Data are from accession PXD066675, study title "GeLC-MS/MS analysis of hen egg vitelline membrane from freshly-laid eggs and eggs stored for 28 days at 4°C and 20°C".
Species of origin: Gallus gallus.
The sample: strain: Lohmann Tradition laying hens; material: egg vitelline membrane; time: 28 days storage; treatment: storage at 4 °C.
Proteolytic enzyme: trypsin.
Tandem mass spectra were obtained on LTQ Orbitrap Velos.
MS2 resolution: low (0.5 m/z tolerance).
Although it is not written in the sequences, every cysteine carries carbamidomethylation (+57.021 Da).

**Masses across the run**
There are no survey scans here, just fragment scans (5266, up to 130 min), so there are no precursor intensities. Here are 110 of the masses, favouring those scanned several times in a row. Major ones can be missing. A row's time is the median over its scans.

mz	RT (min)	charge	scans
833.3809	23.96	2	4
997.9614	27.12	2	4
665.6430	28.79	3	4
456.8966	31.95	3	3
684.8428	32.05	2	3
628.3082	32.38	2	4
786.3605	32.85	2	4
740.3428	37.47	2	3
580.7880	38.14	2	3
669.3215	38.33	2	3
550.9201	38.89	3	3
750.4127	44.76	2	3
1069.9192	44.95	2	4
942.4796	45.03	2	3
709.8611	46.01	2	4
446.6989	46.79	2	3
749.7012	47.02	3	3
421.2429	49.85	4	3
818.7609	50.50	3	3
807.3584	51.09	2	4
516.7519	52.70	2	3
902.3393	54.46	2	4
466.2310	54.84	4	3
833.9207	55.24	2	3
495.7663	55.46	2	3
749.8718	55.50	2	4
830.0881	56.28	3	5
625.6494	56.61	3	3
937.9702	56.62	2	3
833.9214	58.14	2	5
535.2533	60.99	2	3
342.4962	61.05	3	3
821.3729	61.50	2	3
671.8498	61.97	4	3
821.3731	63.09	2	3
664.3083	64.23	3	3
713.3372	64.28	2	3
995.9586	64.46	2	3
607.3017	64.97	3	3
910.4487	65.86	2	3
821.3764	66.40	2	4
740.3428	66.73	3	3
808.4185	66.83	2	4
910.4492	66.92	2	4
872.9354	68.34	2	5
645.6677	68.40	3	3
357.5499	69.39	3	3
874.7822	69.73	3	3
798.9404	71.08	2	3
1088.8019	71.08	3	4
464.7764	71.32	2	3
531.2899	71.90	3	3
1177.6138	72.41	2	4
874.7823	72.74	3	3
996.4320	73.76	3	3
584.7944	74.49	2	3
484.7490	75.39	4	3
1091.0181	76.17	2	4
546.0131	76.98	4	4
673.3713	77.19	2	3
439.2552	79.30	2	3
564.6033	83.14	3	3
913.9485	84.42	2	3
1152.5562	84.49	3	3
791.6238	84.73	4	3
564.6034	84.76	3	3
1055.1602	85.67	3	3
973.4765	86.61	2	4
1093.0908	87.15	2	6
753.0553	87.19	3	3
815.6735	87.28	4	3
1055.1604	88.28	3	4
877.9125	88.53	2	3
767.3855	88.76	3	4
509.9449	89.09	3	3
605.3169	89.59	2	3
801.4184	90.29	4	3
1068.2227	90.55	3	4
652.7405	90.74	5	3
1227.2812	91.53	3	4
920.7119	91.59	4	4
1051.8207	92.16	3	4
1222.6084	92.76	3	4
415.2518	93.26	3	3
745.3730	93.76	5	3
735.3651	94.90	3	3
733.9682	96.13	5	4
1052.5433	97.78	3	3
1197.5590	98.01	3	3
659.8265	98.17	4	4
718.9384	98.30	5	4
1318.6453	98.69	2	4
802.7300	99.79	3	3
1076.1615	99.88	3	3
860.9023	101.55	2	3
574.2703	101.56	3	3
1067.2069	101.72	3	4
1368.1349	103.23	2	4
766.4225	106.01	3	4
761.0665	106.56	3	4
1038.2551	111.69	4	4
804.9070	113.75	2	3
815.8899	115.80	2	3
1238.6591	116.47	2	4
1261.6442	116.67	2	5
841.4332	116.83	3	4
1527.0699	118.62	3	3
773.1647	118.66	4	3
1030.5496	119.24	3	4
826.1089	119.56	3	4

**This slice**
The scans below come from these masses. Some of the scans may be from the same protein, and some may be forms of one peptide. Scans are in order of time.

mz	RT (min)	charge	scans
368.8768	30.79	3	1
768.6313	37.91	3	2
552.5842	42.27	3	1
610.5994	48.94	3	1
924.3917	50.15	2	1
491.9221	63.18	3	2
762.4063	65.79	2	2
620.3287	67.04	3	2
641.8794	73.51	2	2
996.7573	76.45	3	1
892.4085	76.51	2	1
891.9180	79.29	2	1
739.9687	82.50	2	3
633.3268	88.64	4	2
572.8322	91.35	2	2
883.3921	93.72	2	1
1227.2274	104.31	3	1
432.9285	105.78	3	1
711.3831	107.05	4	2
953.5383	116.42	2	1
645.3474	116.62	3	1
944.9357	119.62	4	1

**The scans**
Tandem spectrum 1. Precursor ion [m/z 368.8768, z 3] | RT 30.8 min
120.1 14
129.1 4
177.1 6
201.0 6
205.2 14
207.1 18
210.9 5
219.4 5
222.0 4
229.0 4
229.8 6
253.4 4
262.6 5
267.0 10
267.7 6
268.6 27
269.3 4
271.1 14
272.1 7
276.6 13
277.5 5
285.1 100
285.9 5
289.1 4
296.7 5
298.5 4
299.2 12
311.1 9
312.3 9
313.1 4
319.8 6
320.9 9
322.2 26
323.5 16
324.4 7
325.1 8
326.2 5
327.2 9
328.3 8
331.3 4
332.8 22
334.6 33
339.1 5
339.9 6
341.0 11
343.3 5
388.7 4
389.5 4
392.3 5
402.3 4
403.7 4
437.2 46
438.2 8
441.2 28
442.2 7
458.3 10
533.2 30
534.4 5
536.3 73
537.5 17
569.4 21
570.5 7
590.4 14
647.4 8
Potential peptides:
#1 KQAIQVDFR [99%]
Protein: Alpha-2-macroglobulin like 1 (A2ML1, A0A8V0ZQ48)
Matched peaks: y2 at 322.2, y3 at 437.2, y4 at 536.3, y4++ at 268.6, y5++ at 332.8, b4 at 441.2, b5 at 569.4, b5++ at 285.1, b6++ at 334.6, b7++ at 392.3, immonium F at 120.1, y3 M+1 at 438.2, b4 M+1 at 442.2, y4 M+1 at 537.5, b5 M+1 at 570.5

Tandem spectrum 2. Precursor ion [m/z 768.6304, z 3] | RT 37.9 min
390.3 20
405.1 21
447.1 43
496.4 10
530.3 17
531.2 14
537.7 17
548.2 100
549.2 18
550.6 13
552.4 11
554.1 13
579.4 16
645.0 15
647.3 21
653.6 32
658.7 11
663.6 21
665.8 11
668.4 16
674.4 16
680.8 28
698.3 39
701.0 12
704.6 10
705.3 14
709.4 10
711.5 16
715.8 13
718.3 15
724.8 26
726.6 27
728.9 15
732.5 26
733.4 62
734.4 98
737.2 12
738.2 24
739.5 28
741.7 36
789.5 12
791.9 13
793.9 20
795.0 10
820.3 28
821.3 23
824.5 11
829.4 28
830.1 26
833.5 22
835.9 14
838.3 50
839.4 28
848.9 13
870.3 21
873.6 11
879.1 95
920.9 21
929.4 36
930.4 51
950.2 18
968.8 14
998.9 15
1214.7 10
Potential peptides:
#1 SSCEDCVCTDEQDAVTGTNR [99%]
Protein: Mucin-5B (MUC5B, Q98UI9)
Matched peaks: y3 at 390.3, y4 at 447.1, y5 at 548.2, y6 at 647.3, y7 at 718.3, y8 at 833.5, y12++ at 653.6, b7 at 838.3, b13++ at 793.9, b14++ at 829.4, b15++ at 879.1, b16++ at 929.4, y5-H2O at 530.3, b7-H2O or b14-H2O++ at 820.3, y5 M+1 at 549.2, b7 M+1 at 839.4

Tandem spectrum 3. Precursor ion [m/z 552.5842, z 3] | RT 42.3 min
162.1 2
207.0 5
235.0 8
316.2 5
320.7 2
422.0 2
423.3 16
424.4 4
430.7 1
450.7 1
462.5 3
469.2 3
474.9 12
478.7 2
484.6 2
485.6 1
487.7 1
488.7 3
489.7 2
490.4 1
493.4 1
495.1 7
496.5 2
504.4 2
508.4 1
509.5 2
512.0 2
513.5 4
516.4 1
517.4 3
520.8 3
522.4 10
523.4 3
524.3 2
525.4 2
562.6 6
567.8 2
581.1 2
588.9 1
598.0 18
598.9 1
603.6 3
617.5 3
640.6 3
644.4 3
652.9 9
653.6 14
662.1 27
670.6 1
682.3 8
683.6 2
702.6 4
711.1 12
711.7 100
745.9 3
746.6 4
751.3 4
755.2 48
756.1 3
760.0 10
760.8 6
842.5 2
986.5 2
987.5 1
Potential peptides:
#1 FSVQAHGSCCVFTR [99%]
Protein: Alpha-2-macroglobulin like 1 (A2ML1, A0A8V0ZQ48)
Matched peaks: y3 at 423.3, y4 at 522.4, y5 at 682.3, y8 at 986.5, y10++ at 598.0, y11++ at 662.1, y12++ at 711.7, y12+++ at 474.9, y13++ at 755.2, b2 at 235.0, b10++ at 567.8, b11++ at 617.5, y11-H2O++ at 652.9, b3-H2O at 316.2, y3 M+1 at 424.4, y4 M+1 at 523.4, y8 M+1 at 987.5

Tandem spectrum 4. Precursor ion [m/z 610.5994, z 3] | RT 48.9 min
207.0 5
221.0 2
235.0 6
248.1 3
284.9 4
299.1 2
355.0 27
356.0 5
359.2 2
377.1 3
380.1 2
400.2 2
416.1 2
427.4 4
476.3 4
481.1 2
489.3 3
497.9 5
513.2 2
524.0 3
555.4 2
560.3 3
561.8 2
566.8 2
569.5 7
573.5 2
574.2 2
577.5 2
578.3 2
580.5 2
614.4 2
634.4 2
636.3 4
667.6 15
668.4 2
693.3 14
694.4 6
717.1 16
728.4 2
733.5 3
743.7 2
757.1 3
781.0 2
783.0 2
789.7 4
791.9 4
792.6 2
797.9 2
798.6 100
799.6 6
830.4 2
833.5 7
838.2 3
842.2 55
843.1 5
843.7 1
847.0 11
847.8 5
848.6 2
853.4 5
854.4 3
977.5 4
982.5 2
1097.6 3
Potential peptides:
#1 FSYVHVDECGCVETK [99%]
Protein: Mucin-5B (MUC5B, Q98UI9)
Matched peaks: y2 at 248.1, y3 at 377.1, y4 at 476.3, y5 at 636.3, y6 at 693.3, y7 at 853.4, y7++ at 427.4, y11++ at 667.6, y12++ at 717.1, y13++ at 798.6, b2 at 235.0, b6 at 733.5, b8 at 977.5, b8++ at 489.3, b9++ at 569.5, b13++ at 791.9, y3-H2O at 359.2, b9-H2O++ at 560.3, y14++ or b14++ at 842.2, y6 M+1 at 694.4, y7 M+1 at 854.4

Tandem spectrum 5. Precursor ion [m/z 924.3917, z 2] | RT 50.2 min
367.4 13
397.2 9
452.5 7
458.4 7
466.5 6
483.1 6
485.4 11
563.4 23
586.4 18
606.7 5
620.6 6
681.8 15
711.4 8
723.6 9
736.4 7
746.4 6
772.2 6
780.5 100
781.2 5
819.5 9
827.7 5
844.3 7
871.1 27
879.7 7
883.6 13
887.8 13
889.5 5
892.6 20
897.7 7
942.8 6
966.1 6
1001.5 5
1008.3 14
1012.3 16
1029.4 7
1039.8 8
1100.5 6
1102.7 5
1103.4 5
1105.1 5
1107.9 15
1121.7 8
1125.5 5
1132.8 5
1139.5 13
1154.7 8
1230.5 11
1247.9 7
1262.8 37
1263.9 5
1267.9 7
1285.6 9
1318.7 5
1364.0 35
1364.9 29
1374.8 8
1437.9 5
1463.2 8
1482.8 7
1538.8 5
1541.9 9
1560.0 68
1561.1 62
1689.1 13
Potential peptides:
#1 CQPVTCDTYCPVGYK [99%]
Protein: Mucin-5AC (A0A8V1A049)
Matched peaks: y3 at 367.4, y4 at 466.5, y5 at 563.4, y6 at 723.6, y9 at 1102.7, y10 at 1262.8, y11 at 1364.0, y13 at 1560.0, y13++ at 780.5, b4 at 485.4, b5 at 586.4, b6 at 746.4, b9 at 1125.5, b10 at 1285.6, b13 at 1538.8, y13-H2O at 1541.9, y10 M+1 at 1263.9, y11 M+1 at 1364.9, y13 M+1 at 1561.1

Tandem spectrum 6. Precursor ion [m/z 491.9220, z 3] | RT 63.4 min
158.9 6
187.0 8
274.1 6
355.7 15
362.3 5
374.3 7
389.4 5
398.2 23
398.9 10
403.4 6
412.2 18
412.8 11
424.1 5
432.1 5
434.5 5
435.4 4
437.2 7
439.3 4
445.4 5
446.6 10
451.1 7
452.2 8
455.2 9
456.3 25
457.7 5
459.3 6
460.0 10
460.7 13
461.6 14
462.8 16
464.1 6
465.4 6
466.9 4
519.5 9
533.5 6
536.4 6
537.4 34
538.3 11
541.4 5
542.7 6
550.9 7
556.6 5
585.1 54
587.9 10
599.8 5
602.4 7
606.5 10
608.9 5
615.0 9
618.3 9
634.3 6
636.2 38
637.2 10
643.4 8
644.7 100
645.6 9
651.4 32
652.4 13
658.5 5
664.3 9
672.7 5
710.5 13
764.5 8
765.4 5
Potential peptides:
#1 GELHICLNYQVK [99%]
Protein: VWFD domain-containing protein (MUC5ACL, A0A8V0ZNE4)
Matched peaks: y3 at 374.3, y4 at 537.4, y5 at 651.4, y6 at 764.5, y7++ at 462.8, y8++ at 519.5, y9++ at 587.9, y10++ at 644.7, b2 at 187.0, b4 at 437.2, b6 at 710.5, b6++ at 355.7, b7++ at 412.2, b9++ at 550.9, b10++ at 615.0, b11++ at 664.3, y4 M+1 at 538.3, y5 M+1 at 652.4, y6 M+1 at 765.4

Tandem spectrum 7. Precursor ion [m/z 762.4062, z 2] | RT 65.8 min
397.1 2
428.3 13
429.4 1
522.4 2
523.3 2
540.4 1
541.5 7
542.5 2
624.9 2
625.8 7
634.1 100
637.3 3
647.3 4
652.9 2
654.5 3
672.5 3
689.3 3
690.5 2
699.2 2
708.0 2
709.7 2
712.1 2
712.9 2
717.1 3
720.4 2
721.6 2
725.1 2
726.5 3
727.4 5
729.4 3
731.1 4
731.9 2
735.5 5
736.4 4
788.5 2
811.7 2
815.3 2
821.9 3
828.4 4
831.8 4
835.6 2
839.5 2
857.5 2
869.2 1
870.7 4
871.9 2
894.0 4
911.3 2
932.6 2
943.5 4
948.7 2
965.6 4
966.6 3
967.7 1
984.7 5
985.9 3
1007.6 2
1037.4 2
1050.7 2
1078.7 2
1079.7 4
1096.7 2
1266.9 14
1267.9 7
Potential peptides:
#1 QEPGQNSEILPALK [90%]
Protein: Glutathione peroxidase (GPX3, A0A8V0YPR6)
Matched peaks: y4 at 428.3, y5 at 541.5, y8 at 870.7, y9 at 984.7, y12 at 1266.9, y12++ at 634.1, b10 at 1096.7, b6-NH3 at 637.3, b9-H2O at 965.6, y4 M+1 at 429.4, y5 M+1 at 542.5, y9 M+1 at 985.9, y12 M+1 at 1267.9

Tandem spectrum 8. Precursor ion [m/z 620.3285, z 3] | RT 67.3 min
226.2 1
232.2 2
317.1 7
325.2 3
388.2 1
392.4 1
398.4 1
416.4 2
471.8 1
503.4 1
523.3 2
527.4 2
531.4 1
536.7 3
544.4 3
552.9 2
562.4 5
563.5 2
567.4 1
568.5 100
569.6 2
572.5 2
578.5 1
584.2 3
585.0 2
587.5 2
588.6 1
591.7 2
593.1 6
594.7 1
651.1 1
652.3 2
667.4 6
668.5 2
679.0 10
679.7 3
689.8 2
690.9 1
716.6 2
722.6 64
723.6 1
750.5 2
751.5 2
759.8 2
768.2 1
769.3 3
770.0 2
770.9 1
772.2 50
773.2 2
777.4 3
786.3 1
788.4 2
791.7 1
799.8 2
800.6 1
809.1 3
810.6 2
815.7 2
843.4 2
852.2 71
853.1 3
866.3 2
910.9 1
Potential peptides:
#1 GVCVSEGVEFKPGAVVPK [99%]
Protein: Mucin-5B (MUC5B, Q98UI9)
Matched peaks: y7 at 667.4, y10++ at 536.7, y13++ at 679.0, y14++ at 722.6, y15++ at 772.2, y16++ at 852.2, y16+++ at 568.5, b3 at 317.1, b4 at 416.4, y7 M+1 at 668.5

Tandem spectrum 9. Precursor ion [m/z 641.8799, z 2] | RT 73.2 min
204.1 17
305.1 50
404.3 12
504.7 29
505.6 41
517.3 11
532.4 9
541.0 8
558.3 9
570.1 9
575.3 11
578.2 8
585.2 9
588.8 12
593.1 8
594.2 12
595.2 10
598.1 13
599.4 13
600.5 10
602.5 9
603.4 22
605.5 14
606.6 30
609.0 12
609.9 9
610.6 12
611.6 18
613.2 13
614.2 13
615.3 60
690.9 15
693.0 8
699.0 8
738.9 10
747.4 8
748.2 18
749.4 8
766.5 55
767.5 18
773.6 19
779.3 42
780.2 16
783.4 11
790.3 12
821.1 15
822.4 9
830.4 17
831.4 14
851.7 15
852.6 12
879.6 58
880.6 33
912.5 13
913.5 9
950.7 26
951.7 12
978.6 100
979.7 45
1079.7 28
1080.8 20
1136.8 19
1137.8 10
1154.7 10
Potential peptides:
#1 RVIFSYLVTGK [99%]
Protein: Alpha-2-macroglobulin like 1 (A2ML1, A0A8V0ZQ48)
Matched peaks: y2 at 204.1, y3 at 305.1, y4 at 404.3, y5 at 517.3, y7 at 767.5, b5 at 603.4, b6 at 766.5, b7 at 879.6, b8 at 978.6, b9 at 1079.7, b10 at 1136.8, y9-H2O++ at 505.6, b7 M+1 at 880.6, b8 M+1 at 979.7, b9 M+1 at 1080.8, b10 M+1 at 1137.8

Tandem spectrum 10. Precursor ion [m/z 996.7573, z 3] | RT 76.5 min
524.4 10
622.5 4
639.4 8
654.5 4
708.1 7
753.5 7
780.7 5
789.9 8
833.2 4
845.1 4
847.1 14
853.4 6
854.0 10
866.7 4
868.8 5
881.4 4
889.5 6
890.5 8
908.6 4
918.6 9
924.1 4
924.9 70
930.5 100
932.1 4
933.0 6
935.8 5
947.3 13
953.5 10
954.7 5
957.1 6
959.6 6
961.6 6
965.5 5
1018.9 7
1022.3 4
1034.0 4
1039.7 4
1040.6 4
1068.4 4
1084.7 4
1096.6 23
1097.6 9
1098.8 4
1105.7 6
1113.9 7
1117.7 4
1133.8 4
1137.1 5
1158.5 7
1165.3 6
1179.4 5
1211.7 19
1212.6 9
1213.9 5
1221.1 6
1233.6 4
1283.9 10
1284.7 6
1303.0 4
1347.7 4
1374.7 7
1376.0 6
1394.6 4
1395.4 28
Potential peptides:
#1 LSPSFQGHVCGLCGNYDGN[Deamidated]GNNDFTTR [80%]
#2 LSPSFQGHVCGLCGNYDGNGN[Deamidated]NDFTTR [10%]
#3 LSPSFQGHVCGLCGNYDGNGNN[Deamidated]DFTTR [5%]
The site of the modification is ambiguous.
Protein: VWFD domain-containing protein (MUC5ACL, A0A8V0ZNE4)
Matched peaks (first sequence): y4 at 524.4, y5 at 639.4, y6 at 753.5, y8 at 924.9, y9 at 1039.7, y10 at 1096.6, y11 at 1211.7, y12 at 1374.7, y21++ at 1165.3, y25+++ at 930.5, b9 at 953.5, b12 at 1283.9, b16++ at 889.5, b17++ at 947.3, b9 M+1 at 954.7, y10 M+1 at 1097.6, y11 M+1 at 1212.6, b12 M+1 at 1284.7

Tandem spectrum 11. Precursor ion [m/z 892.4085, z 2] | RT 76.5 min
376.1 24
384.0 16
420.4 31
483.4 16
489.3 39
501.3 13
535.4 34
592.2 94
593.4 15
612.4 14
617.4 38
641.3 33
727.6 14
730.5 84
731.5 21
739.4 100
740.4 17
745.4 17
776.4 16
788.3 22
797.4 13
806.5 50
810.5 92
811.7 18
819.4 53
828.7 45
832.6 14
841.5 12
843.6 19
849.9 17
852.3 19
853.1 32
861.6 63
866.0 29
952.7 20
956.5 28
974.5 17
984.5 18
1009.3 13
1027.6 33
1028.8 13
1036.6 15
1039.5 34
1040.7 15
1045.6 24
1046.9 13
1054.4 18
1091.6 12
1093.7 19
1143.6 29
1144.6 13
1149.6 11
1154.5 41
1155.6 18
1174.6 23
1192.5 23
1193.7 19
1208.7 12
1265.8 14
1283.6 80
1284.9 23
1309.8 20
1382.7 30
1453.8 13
Potential peptides:
#1 TATGAVEDSAAAFGN[Deamidated]SWK [95%]
Protein: Mucin-5B (MUC5B, Q98UI9)
Matched peaks: y3 at 420.4, y4 at 535.4, y5 at 592.2, y6 at 739.4, y7 at 810.5, y10 at 1039.5, y11 at 1154.5, y12 at 1283.6, y13 at 1382.7, y14 at 1453.8, y14++ at 727.6, y16++ at 806.5, b6 at 501.3, b8 at 745.4, b11 at 974.5, b12 at 1045.6, b13 at 1192.5, b6-H2O at 483.4, b7-H2O at 612.4, b11-H2O at 956.5, b12-H2O at 1027.6, b13-H2O at 1174.6, y5 M+1 at 593.4, y6 M+1 at 740.4, y7 M+1 at 811.7, b12-H2O M+1 at 1028.8, y11 M+1 at 1155.6

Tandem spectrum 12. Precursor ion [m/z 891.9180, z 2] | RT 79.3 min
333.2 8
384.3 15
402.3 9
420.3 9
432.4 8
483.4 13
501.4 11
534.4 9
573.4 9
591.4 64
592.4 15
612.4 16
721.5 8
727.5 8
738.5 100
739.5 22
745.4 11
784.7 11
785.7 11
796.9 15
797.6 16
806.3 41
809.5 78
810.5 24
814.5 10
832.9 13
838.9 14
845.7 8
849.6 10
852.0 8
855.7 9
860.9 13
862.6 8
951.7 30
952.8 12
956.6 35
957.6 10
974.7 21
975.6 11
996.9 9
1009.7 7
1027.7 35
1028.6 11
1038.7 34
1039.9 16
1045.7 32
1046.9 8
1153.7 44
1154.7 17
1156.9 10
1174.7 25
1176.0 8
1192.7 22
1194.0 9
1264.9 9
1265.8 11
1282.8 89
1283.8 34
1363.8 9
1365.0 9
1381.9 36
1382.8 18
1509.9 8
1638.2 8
Compared with scan 11, this peptide measures about 0.98 Da lighter. Shared peaks include that scan's b6, b8, b11, b12, b13, y3 and y16++.
Potential peptides:
#1 TATGAVEDSAAAFGNSWK [99%]
Protein: Mucin-5B (MUC5B, Q98UI9)
Matched peaks: y2 at 333.2, y3 at 420.3, y4 at 534.4, y5 at 591.4, y6 at 738.5, y7 at 809.5, y9 at 951.7, y10 at 1038.7, y11 at 1153.7, y12 at 1282.8, y13 at 1381.9, y15 at 1509.9, y16++ at 806.3, b5 at 402.3, b6 at 501.4, b8 at 745.4, b11 at 974.7, b12 at 1045.7, b13 at 1192.7, b15 at 1363.8, y5-H2O at 573.4, y6-NH3 at 721.5, y8-H2O at 862.6, y12-NH3 at 1265.8, b6-H2O at 483.4, b7-H2O at 612.4, b8-H2O at 727.5, b9-H2O at 814.5, b11-H2O at 956.6, b12-H2O at 1027.7, b13-H2O at 1174.7, y5 M+1 at 592.4, y6 M+1 at 739.5, y7 M+1 at 810.5, y9 M+1 at 952.8, b11-H2O M+1 at 957.6, b11 M+1 at 975.6, b12-H2O M+1 at 1028.6, y10 M+1 at 1039.9, y11 M+1 at 1154.7, y12 M+1 at 1283.8, y13 M+1 at 1382.8

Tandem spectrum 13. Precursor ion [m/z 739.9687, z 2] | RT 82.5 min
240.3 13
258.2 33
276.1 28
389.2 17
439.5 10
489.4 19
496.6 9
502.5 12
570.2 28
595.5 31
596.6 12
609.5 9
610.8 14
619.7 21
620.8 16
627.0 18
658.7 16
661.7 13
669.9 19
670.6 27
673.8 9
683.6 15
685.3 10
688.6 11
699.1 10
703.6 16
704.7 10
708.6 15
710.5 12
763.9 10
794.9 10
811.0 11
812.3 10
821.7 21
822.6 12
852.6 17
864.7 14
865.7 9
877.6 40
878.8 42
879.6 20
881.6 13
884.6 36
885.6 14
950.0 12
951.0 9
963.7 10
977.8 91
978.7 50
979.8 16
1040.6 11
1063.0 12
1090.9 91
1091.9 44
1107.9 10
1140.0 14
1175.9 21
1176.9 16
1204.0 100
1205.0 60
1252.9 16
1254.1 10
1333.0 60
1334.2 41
Potential peptides:
#1 LLLVRPEGVLIEK [99%]
Protein: Alpha-2-macroglobulin like 1 (A2ML1, A0A8V0ZQ48)
Matched peaks: y2 at 276.1, y3 at 389.2, y4 at 502.5, y6 at 658.7, y8 at 884.6, y9 at 1040.6, y10 at 1140.0, y11 at 1252.9, y11++ at 627.0, y12++ at 683.6, b4 at 439.5, b5 at 595.5, b7 at 821.7, b8 at 878.8, b9 at 977.8, b10 at 1090.9, b11 at 1204.0, b12 at 1333.0, b5 M+1 at 596.6, b7 M+1 at 822.6, y8 M+1 at 885.6, b9 M+1 at 978.7, b10 M+1 at 1091.9, b11 M+1 at 1205.0, y11 M+1 at 1254.1, b12 M+1 at 1334.2

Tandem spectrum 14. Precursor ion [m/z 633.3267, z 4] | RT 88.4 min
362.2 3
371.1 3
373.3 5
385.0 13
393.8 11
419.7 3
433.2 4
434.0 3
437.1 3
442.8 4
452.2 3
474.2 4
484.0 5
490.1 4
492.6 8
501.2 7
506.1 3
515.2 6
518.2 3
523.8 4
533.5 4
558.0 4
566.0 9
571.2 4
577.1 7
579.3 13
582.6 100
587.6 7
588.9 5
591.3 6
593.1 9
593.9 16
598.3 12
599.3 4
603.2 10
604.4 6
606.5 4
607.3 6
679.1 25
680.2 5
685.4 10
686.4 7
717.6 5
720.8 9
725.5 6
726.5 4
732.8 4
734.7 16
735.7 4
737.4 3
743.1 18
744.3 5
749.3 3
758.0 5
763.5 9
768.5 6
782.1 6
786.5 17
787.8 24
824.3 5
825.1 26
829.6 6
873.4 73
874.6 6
Potential peptides:
#1 AVRFPNTPYQLLEQHITCNTK [99%]
Protein: VWFD domain-containing protein (MUC5ACL, A0A8V0ZNE4)
Matched peaks: y3 at 362.2, y7 at 873.4, y9++ at 566.0, y11++ at 679.1, y12++ at 743.1, y14+++ at 582.6, b4 at 474.2, b6 at 685.4, b7 at 786.5, b7++ at 393.8

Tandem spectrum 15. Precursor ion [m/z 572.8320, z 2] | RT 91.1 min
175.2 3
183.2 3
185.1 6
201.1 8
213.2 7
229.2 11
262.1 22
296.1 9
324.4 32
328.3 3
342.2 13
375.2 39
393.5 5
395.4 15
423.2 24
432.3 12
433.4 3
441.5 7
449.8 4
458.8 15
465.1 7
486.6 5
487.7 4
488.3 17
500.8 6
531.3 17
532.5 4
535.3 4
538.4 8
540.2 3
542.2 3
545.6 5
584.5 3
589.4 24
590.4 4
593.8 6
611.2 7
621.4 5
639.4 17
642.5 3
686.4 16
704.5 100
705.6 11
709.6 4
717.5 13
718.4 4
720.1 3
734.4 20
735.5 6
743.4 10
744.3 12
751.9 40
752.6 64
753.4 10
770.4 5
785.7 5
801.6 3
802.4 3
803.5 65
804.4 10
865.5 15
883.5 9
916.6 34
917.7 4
Potential peptides:
#1 EVIVDTLLSR [99%]
Protein: Mucin-5B (MUC5B, Q98UI9)
Matched peaks: y1 at 175.2, y2 at 262.1, y3 at 375.2, y4 at 488.3, y5 at 589.4, y6 at 704.5, y7 at 803.5, y8 at 916.6, y8++ at 458.8, b2 at 229.2, b3 at 342.2, b7 at 770.4, b8 at 883.5, y6-H2O at 686.4, b4-H2O at 423.2, b6-H2O at 639.4, b8-H2O at 865.5, a2 at 201.1, y5 M+1 at 590.4, y6 M+1 at 705.6, y7 M+1 at 804.4, y8 M+1 at 917.7

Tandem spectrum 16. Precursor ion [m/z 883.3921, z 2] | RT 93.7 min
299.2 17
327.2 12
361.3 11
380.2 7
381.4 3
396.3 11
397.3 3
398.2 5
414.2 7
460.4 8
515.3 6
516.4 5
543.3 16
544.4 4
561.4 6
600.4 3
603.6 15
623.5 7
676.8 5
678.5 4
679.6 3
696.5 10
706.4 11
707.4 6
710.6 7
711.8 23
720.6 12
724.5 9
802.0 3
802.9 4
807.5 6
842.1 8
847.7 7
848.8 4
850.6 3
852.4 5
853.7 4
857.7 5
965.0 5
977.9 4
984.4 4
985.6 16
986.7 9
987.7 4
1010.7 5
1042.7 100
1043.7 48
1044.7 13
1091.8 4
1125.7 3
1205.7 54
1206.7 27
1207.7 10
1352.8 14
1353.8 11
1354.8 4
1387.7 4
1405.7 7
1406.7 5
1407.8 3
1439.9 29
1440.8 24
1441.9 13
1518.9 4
Potential peptides:
#1 YYSFYGDCSYVLTK [99%]
Protein: VWFD domain-containing protein (MUC5ACL, A0A8V0ZNE4)
Matched peaks: y3 at 361.3, y4 at 460.4, y5 at 623.5, y6 at 710.6, y8 at 985.6, y9 at 1042.7, y10 at 1205.7, y10++ at 603.6, y11 at 1352.8, y12 at 1439.9, y12++ at 720.6, y13++ at 802.0, b2 at 327.2, b3 at 414.2, b4 at 561.4, b5 at 724.5, b11 at 1405.7, b12 at 1518.9, b3-H2O at 396.3, b4-H2O at 543.3, b5-H2O at 706.4, b9-H2O at 1125.7, b11-H2O at 1387.7, a2 at 299.2, a5 at 696.5, y8 M+1 at 986.7, y9 M+1 at 1043.7, y10 M+1 at 1206.7, y11 M+1 at 1353.8, b11 M+1 at 1406.7, y12 M+1 at 1440.8

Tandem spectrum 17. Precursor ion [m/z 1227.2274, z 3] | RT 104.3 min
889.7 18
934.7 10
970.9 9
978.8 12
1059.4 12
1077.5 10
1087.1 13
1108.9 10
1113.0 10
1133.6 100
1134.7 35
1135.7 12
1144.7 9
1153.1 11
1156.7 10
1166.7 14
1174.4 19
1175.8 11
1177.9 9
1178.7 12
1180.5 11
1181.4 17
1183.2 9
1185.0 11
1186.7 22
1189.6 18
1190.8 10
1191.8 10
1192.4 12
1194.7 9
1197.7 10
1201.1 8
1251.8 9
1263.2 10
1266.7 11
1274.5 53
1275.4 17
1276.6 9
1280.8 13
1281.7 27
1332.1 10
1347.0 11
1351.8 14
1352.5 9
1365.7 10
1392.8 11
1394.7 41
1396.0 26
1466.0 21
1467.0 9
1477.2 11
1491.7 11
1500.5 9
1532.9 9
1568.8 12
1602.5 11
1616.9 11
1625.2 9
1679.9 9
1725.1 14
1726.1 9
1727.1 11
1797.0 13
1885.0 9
Potential peptides:
#1 YVEKEGQCCSQCQQVACVANFPFGSVTIEVGK [90%]
Protein: Mucin-5B (MUC5B, Q98UI9)
Matched peaks: y9 at 889.7, y11 at 1133.6, y12 at 1280.8, y13 at 1394.7, y14 at 1466.0, y16 at 1725.1, b15 at 1885.0, b16++ at 978.8, b21++ at 1274.5, b28++ at 1625.2, y11 M+1 at 1134.7, y14 M+1 at 1467.0, y16 M+1 at 1726.1

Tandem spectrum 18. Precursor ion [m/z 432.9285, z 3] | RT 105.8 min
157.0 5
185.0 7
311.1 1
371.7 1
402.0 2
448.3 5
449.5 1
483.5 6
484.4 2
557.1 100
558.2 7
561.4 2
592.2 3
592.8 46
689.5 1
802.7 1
Potential peptides:
#1 LAFYIKLPFGK [99%]
Protein: Mucin-5B (MUC5B, Q98UI9)
Matched peaks: y4 at 448.3, y5 at 561.4, y6 at 689.5, y7++ at 402.0, y8++ at 483.5, y9++ at 557.1, y10++ at 592.8, y4 M+1 at 449.5

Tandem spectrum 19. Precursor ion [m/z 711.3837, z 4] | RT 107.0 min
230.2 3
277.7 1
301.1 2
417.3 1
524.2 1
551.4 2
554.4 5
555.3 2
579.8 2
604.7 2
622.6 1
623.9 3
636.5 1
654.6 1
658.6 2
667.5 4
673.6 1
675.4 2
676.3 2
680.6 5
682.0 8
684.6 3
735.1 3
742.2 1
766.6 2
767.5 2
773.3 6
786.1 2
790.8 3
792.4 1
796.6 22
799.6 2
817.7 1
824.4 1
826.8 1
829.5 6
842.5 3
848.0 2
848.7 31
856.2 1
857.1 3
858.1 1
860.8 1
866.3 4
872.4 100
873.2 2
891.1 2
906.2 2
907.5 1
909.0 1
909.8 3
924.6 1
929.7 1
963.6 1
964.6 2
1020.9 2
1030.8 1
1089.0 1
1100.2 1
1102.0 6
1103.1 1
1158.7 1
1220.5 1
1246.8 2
Potential peptides:
#1 TQAGVAIYLDKLSHVSETYVLHLER [99%]
Protein: Alpha-2-macroglobulin like 1 (A2ML1, A0A8V0ZQ48)
Matched peaks: y4 at 554.4, y5 at 667.5, y6 at 766.6, y10 at 1246.8, y10++ at 623.9, y15++ at 906.2, y21+++ at 829.5, b2 at 230.2, y4 M+1 at 555.3

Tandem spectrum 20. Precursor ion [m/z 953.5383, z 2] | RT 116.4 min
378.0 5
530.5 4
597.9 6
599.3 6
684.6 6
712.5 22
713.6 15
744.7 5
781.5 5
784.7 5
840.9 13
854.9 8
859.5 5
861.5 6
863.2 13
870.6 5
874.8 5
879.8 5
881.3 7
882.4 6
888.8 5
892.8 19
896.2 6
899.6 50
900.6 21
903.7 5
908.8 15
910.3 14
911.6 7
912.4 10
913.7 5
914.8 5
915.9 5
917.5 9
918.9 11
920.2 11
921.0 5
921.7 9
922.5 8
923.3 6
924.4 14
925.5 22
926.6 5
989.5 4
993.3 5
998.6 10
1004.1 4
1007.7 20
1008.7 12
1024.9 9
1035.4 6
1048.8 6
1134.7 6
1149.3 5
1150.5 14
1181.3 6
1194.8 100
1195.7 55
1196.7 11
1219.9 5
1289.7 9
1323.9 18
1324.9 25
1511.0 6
Potential peptides:
#1 LLLGWEPVVPLEEGLNK [90%]
Protein: UDP-glucuronic acid decarboxylase 1 (UXS1, E1BV28)
Matched peaks: y8 at 899.6, y9 at 998.6, y11 at 1194.8, y11++ at 597.9, y12 at 1323.9, y15++ at 840.9, b6 at 712.5, b9 at 1007.7, a6 at 684.6, a7 at 781.5, y8 M+1 at 900.6, b9 M+1 at 1008.7, y11 M+1 at 1195.7

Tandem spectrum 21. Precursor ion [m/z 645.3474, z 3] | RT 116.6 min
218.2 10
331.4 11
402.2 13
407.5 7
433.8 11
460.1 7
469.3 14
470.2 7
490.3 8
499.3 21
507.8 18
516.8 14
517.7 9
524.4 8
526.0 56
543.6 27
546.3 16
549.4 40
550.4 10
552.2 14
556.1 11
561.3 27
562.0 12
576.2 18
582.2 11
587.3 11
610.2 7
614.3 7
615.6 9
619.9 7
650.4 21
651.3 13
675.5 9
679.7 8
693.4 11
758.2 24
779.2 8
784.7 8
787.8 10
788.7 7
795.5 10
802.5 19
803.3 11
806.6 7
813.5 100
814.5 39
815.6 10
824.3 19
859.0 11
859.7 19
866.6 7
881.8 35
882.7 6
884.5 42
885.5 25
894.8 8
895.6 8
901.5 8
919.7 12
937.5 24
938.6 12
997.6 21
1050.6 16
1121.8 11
Potential peptides:
#1 ATSTYTQALLAYTFALAK [99%]
Protein: Alpha-2-macroglobulin like 1 (A2ML1, A0A8V0ZQ48)
Matched peaks: y2 at 218.2, y3 at 331.4, y4 at 402.2, y5 at 549.4, y6 at 650.4, y7 at 813.5, y7++ at 407.5, y8 at 884.5, y9 at 997.6, y9++ at 499.3, y10++ at 556.1, y14++ at 787.8, y16++ at 881.8, b5 at 524.4, b8 at 824.3, b9 at 937.5, b9++ at 469.3, b10 at 1050.6, b10++ at 526.0, b11++ at 561.3, b13++ at 693.4, b15++ at 802.5, b16++ at 859.0, b17++ at 894.8, y7-H2O at 795.5, y8-H2O at 866.6, y9-H2O++ at 490.3, b10-H2O++ at 516.8, y5 M+1 at 550.4, y7 M+1 at 814.5, y8 M+1 at 885.5, b9 M+1 at 938.6

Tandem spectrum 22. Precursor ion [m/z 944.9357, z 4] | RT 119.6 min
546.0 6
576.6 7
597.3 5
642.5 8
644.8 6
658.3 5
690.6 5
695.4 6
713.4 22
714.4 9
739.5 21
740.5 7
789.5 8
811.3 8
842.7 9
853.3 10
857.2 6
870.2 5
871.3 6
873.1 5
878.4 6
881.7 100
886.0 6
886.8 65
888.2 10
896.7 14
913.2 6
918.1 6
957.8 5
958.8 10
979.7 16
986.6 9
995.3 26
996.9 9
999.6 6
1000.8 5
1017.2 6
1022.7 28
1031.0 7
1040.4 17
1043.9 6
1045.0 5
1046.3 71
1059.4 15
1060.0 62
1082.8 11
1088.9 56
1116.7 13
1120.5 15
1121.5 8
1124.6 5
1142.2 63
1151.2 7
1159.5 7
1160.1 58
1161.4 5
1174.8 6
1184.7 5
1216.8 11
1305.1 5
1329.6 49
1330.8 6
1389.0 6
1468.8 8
Potential peptides:
#1 [Gln->pyro-Glu]-QIECQAEDYPEISIEQVGQVVQCDVHYGLVCK [99%]
Protein: VWFD domain-containing protein (MUC5ACL, A0A8V0ZNE4)
Matched peaks: y5 at 576.6, y6 at 739.5, y9++ at 546.0, y14++ at 853.3, y15++ at 881.7, y17++ at 995.3, y18++ at 1059.4, y20++ at 1160.1, y21+++ at 811.3, y23+++ at 886.8, y27+++ at 1046.3, y28+++ at 1088.9, y29+++ at 1142.2, b5 at 642.5, b6 at 713.4, b9 at 1120.5, b6-H2O at 695.4, b17-H2O++ at 999.6, y23++ or b11-NH3 at 1329.6, b6 M+1 at 714.4, y6 M+1 at 740.5, b9 M+1 at 1121.5

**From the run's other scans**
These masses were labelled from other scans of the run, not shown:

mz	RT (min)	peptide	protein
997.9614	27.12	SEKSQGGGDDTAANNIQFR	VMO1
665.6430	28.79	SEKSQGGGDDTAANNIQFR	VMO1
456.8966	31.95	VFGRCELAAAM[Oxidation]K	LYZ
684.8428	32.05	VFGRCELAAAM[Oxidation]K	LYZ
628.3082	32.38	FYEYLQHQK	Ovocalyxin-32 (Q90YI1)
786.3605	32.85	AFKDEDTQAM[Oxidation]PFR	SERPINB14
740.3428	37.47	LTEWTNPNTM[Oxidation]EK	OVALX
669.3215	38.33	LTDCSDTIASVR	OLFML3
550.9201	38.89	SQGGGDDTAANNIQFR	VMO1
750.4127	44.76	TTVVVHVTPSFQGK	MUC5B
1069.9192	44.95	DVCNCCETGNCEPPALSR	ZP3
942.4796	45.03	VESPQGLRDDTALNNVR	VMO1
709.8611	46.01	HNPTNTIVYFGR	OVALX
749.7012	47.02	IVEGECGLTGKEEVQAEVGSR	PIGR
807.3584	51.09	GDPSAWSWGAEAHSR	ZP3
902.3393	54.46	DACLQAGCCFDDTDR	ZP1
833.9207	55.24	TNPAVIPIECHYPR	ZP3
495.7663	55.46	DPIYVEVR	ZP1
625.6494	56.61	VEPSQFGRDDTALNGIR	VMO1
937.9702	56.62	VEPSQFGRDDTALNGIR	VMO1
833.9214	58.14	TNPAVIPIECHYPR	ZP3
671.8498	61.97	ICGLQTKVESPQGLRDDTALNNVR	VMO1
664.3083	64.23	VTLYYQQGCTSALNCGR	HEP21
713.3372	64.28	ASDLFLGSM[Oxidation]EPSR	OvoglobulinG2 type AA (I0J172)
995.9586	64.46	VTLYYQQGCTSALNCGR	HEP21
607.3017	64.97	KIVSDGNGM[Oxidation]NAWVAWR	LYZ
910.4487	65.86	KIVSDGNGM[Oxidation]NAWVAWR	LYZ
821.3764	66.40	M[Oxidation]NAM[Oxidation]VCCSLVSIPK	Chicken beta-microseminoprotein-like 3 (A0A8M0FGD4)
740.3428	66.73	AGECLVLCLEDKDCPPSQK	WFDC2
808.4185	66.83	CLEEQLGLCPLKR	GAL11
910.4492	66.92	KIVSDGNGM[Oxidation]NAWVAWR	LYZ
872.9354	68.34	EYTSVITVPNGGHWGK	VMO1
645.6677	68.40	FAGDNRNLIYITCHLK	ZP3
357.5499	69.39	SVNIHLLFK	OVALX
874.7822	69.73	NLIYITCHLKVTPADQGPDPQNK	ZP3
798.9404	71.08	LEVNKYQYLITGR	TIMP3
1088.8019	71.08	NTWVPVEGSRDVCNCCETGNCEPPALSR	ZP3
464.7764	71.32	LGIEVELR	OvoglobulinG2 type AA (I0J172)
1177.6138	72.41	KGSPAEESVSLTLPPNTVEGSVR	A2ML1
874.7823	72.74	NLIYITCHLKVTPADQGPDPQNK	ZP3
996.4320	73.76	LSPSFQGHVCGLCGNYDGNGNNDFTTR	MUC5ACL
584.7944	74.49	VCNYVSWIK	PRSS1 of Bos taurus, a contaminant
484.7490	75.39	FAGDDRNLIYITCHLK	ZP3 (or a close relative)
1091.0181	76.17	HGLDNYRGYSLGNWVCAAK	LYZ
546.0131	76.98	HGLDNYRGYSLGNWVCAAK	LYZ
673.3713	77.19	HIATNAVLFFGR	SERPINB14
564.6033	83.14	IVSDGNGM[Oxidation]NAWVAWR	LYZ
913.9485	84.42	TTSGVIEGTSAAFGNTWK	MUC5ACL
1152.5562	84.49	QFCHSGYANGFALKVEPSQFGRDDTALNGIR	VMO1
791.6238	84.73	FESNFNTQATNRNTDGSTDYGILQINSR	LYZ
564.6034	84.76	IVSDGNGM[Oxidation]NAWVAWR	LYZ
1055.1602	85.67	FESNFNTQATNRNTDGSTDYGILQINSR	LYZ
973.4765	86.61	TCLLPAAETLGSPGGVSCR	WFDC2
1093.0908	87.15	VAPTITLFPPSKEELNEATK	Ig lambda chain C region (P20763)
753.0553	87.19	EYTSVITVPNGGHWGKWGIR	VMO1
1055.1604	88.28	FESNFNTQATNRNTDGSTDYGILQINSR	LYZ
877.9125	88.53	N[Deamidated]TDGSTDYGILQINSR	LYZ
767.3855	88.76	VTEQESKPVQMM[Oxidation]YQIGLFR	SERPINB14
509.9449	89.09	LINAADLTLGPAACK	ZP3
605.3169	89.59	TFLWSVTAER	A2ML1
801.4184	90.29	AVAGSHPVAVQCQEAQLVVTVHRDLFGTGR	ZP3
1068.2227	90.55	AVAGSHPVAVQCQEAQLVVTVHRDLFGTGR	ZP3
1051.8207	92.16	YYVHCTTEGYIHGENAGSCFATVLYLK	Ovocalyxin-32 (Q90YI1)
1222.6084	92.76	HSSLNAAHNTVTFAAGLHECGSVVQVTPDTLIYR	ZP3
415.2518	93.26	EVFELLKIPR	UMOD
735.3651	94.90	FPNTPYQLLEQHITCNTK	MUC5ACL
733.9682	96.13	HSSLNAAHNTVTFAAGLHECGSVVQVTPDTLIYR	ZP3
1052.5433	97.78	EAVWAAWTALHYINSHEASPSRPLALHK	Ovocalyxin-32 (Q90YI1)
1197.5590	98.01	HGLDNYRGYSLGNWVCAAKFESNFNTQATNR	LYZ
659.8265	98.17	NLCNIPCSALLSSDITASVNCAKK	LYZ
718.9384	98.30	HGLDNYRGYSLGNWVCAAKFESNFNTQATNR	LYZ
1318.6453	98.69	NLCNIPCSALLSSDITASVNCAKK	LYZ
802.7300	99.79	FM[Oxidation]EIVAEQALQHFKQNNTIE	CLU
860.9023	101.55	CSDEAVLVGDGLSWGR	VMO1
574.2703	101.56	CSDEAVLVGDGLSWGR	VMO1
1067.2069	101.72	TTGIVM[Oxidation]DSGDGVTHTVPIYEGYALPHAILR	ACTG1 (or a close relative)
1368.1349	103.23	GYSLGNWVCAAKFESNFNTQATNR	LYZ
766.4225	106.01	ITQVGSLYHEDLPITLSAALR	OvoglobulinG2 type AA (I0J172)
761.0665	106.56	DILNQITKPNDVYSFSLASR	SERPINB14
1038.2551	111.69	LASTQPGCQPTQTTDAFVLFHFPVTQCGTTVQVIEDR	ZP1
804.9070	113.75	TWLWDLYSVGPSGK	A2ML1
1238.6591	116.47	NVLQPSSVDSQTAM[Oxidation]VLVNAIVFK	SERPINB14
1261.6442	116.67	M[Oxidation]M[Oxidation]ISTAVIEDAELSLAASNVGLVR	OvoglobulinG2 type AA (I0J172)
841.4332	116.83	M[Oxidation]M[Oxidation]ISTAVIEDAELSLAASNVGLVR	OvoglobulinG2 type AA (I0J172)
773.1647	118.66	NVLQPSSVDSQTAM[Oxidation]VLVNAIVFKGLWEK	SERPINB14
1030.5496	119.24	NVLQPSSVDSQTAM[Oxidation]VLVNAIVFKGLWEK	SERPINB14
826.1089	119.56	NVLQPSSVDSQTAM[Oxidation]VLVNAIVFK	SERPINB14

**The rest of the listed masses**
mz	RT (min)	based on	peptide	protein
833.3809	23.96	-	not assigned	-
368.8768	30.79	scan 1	KQAIQVDFR	A2ML1
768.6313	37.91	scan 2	SSCEDCVCTDEQDAVTGTNR	MUC5B
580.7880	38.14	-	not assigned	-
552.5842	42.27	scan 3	FSVQAHGSCCVFTR	A2ML1
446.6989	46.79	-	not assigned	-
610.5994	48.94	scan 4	FSYVHVDECGCVETK	MUC5B
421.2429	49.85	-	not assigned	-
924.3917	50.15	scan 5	CQPVTCDTYCPVGYK	Mucin-5AC (A0A8V1A049)
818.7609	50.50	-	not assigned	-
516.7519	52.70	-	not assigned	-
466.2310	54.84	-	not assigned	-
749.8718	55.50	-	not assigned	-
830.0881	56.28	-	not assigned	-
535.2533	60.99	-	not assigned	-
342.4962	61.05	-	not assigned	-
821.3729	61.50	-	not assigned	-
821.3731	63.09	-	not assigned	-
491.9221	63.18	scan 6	GELHICLNYQVK	MUC5ACL
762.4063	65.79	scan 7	QEPGQNSEILPALK	GPX3
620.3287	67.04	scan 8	GVCVSEGVEFKPGAVVPK	MUC5B
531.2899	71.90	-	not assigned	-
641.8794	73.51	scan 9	RVIFSYLVTGK	A2ML1
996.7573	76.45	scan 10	LSPSFQGHVCGLCGNYDGN[Deamidated]GNNDFTTR (site uncertain)	MUC5ACL
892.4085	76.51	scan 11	TATGAVEDSAAAFGN[Deamidated]SWK	MUC5B
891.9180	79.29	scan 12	TATGAVEDSAAAFGNSWK	MUC5B
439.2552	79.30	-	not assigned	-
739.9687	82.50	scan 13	LLLVRPEGVLIEK	A2ML1
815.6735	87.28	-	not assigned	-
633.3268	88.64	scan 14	AVRFPNTPYQLLEQHITCNTK	MUC5ACL
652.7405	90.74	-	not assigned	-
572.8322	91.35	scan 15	EVIVDTLLSR	MUC5B
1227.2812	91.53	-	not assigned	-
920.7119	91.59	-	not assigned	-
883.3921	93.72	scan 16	YYSFYGDCSYVLTK	MUC5ACL
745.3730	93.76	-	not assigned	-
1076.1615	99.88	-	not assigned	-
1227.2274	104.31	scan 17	YVEKEGQCCSQCQQVACVANFPFGSVTIEVGK	MUC5B
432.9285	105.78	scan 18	LAFYIKLPFGK	MUC5B
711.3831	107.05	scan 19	TQAGVAIYLDKLSHVSETYVLHLER	A2ML1
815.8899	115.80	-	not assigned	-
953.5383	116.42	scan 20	LLLGWEPVVPLEEGLNK	UXS1
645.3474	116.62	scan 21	ATSTYTQALLAYTFALAK	A2ML1
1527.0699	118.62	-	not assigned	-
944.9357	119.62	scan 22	[Gln->pyro-Glu]-QIECQAEDYPEISIEQVGQVVQCDVHYGLVCK	MUC5ACL

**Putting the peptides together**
- Scans 1, 3, 9, 13, 19 and 21: 6 peptides of Alpha-2-macroglobulin like 1 (A2ML1, A0A8V0ZQ48). These scans cover residues 44-52, 64-74, 474-486, 706-723, 873-886 and 971-995 of its 1028 residues.
- Scans 2, 4, 8, 11, 12, 15, 17 and 18: 7 peptides of Mucin-5B (MUC5B, Q98UI9). These scans cover residues 547-564, 1554-1564, 1722-1731, 1870-1907, 1925-1956 and 2088-2102 of its 2108 residues.
- Scans 6, 10, 14, 16 and 22: 5 peptides of VWFD domain-containing protein (MUC5ACL, A0A8V0ZNE4). These scans cover residues 453-466, 1027-1053, 1607-1618, 1725-1745 and 1946-1977 of its 2139 residues.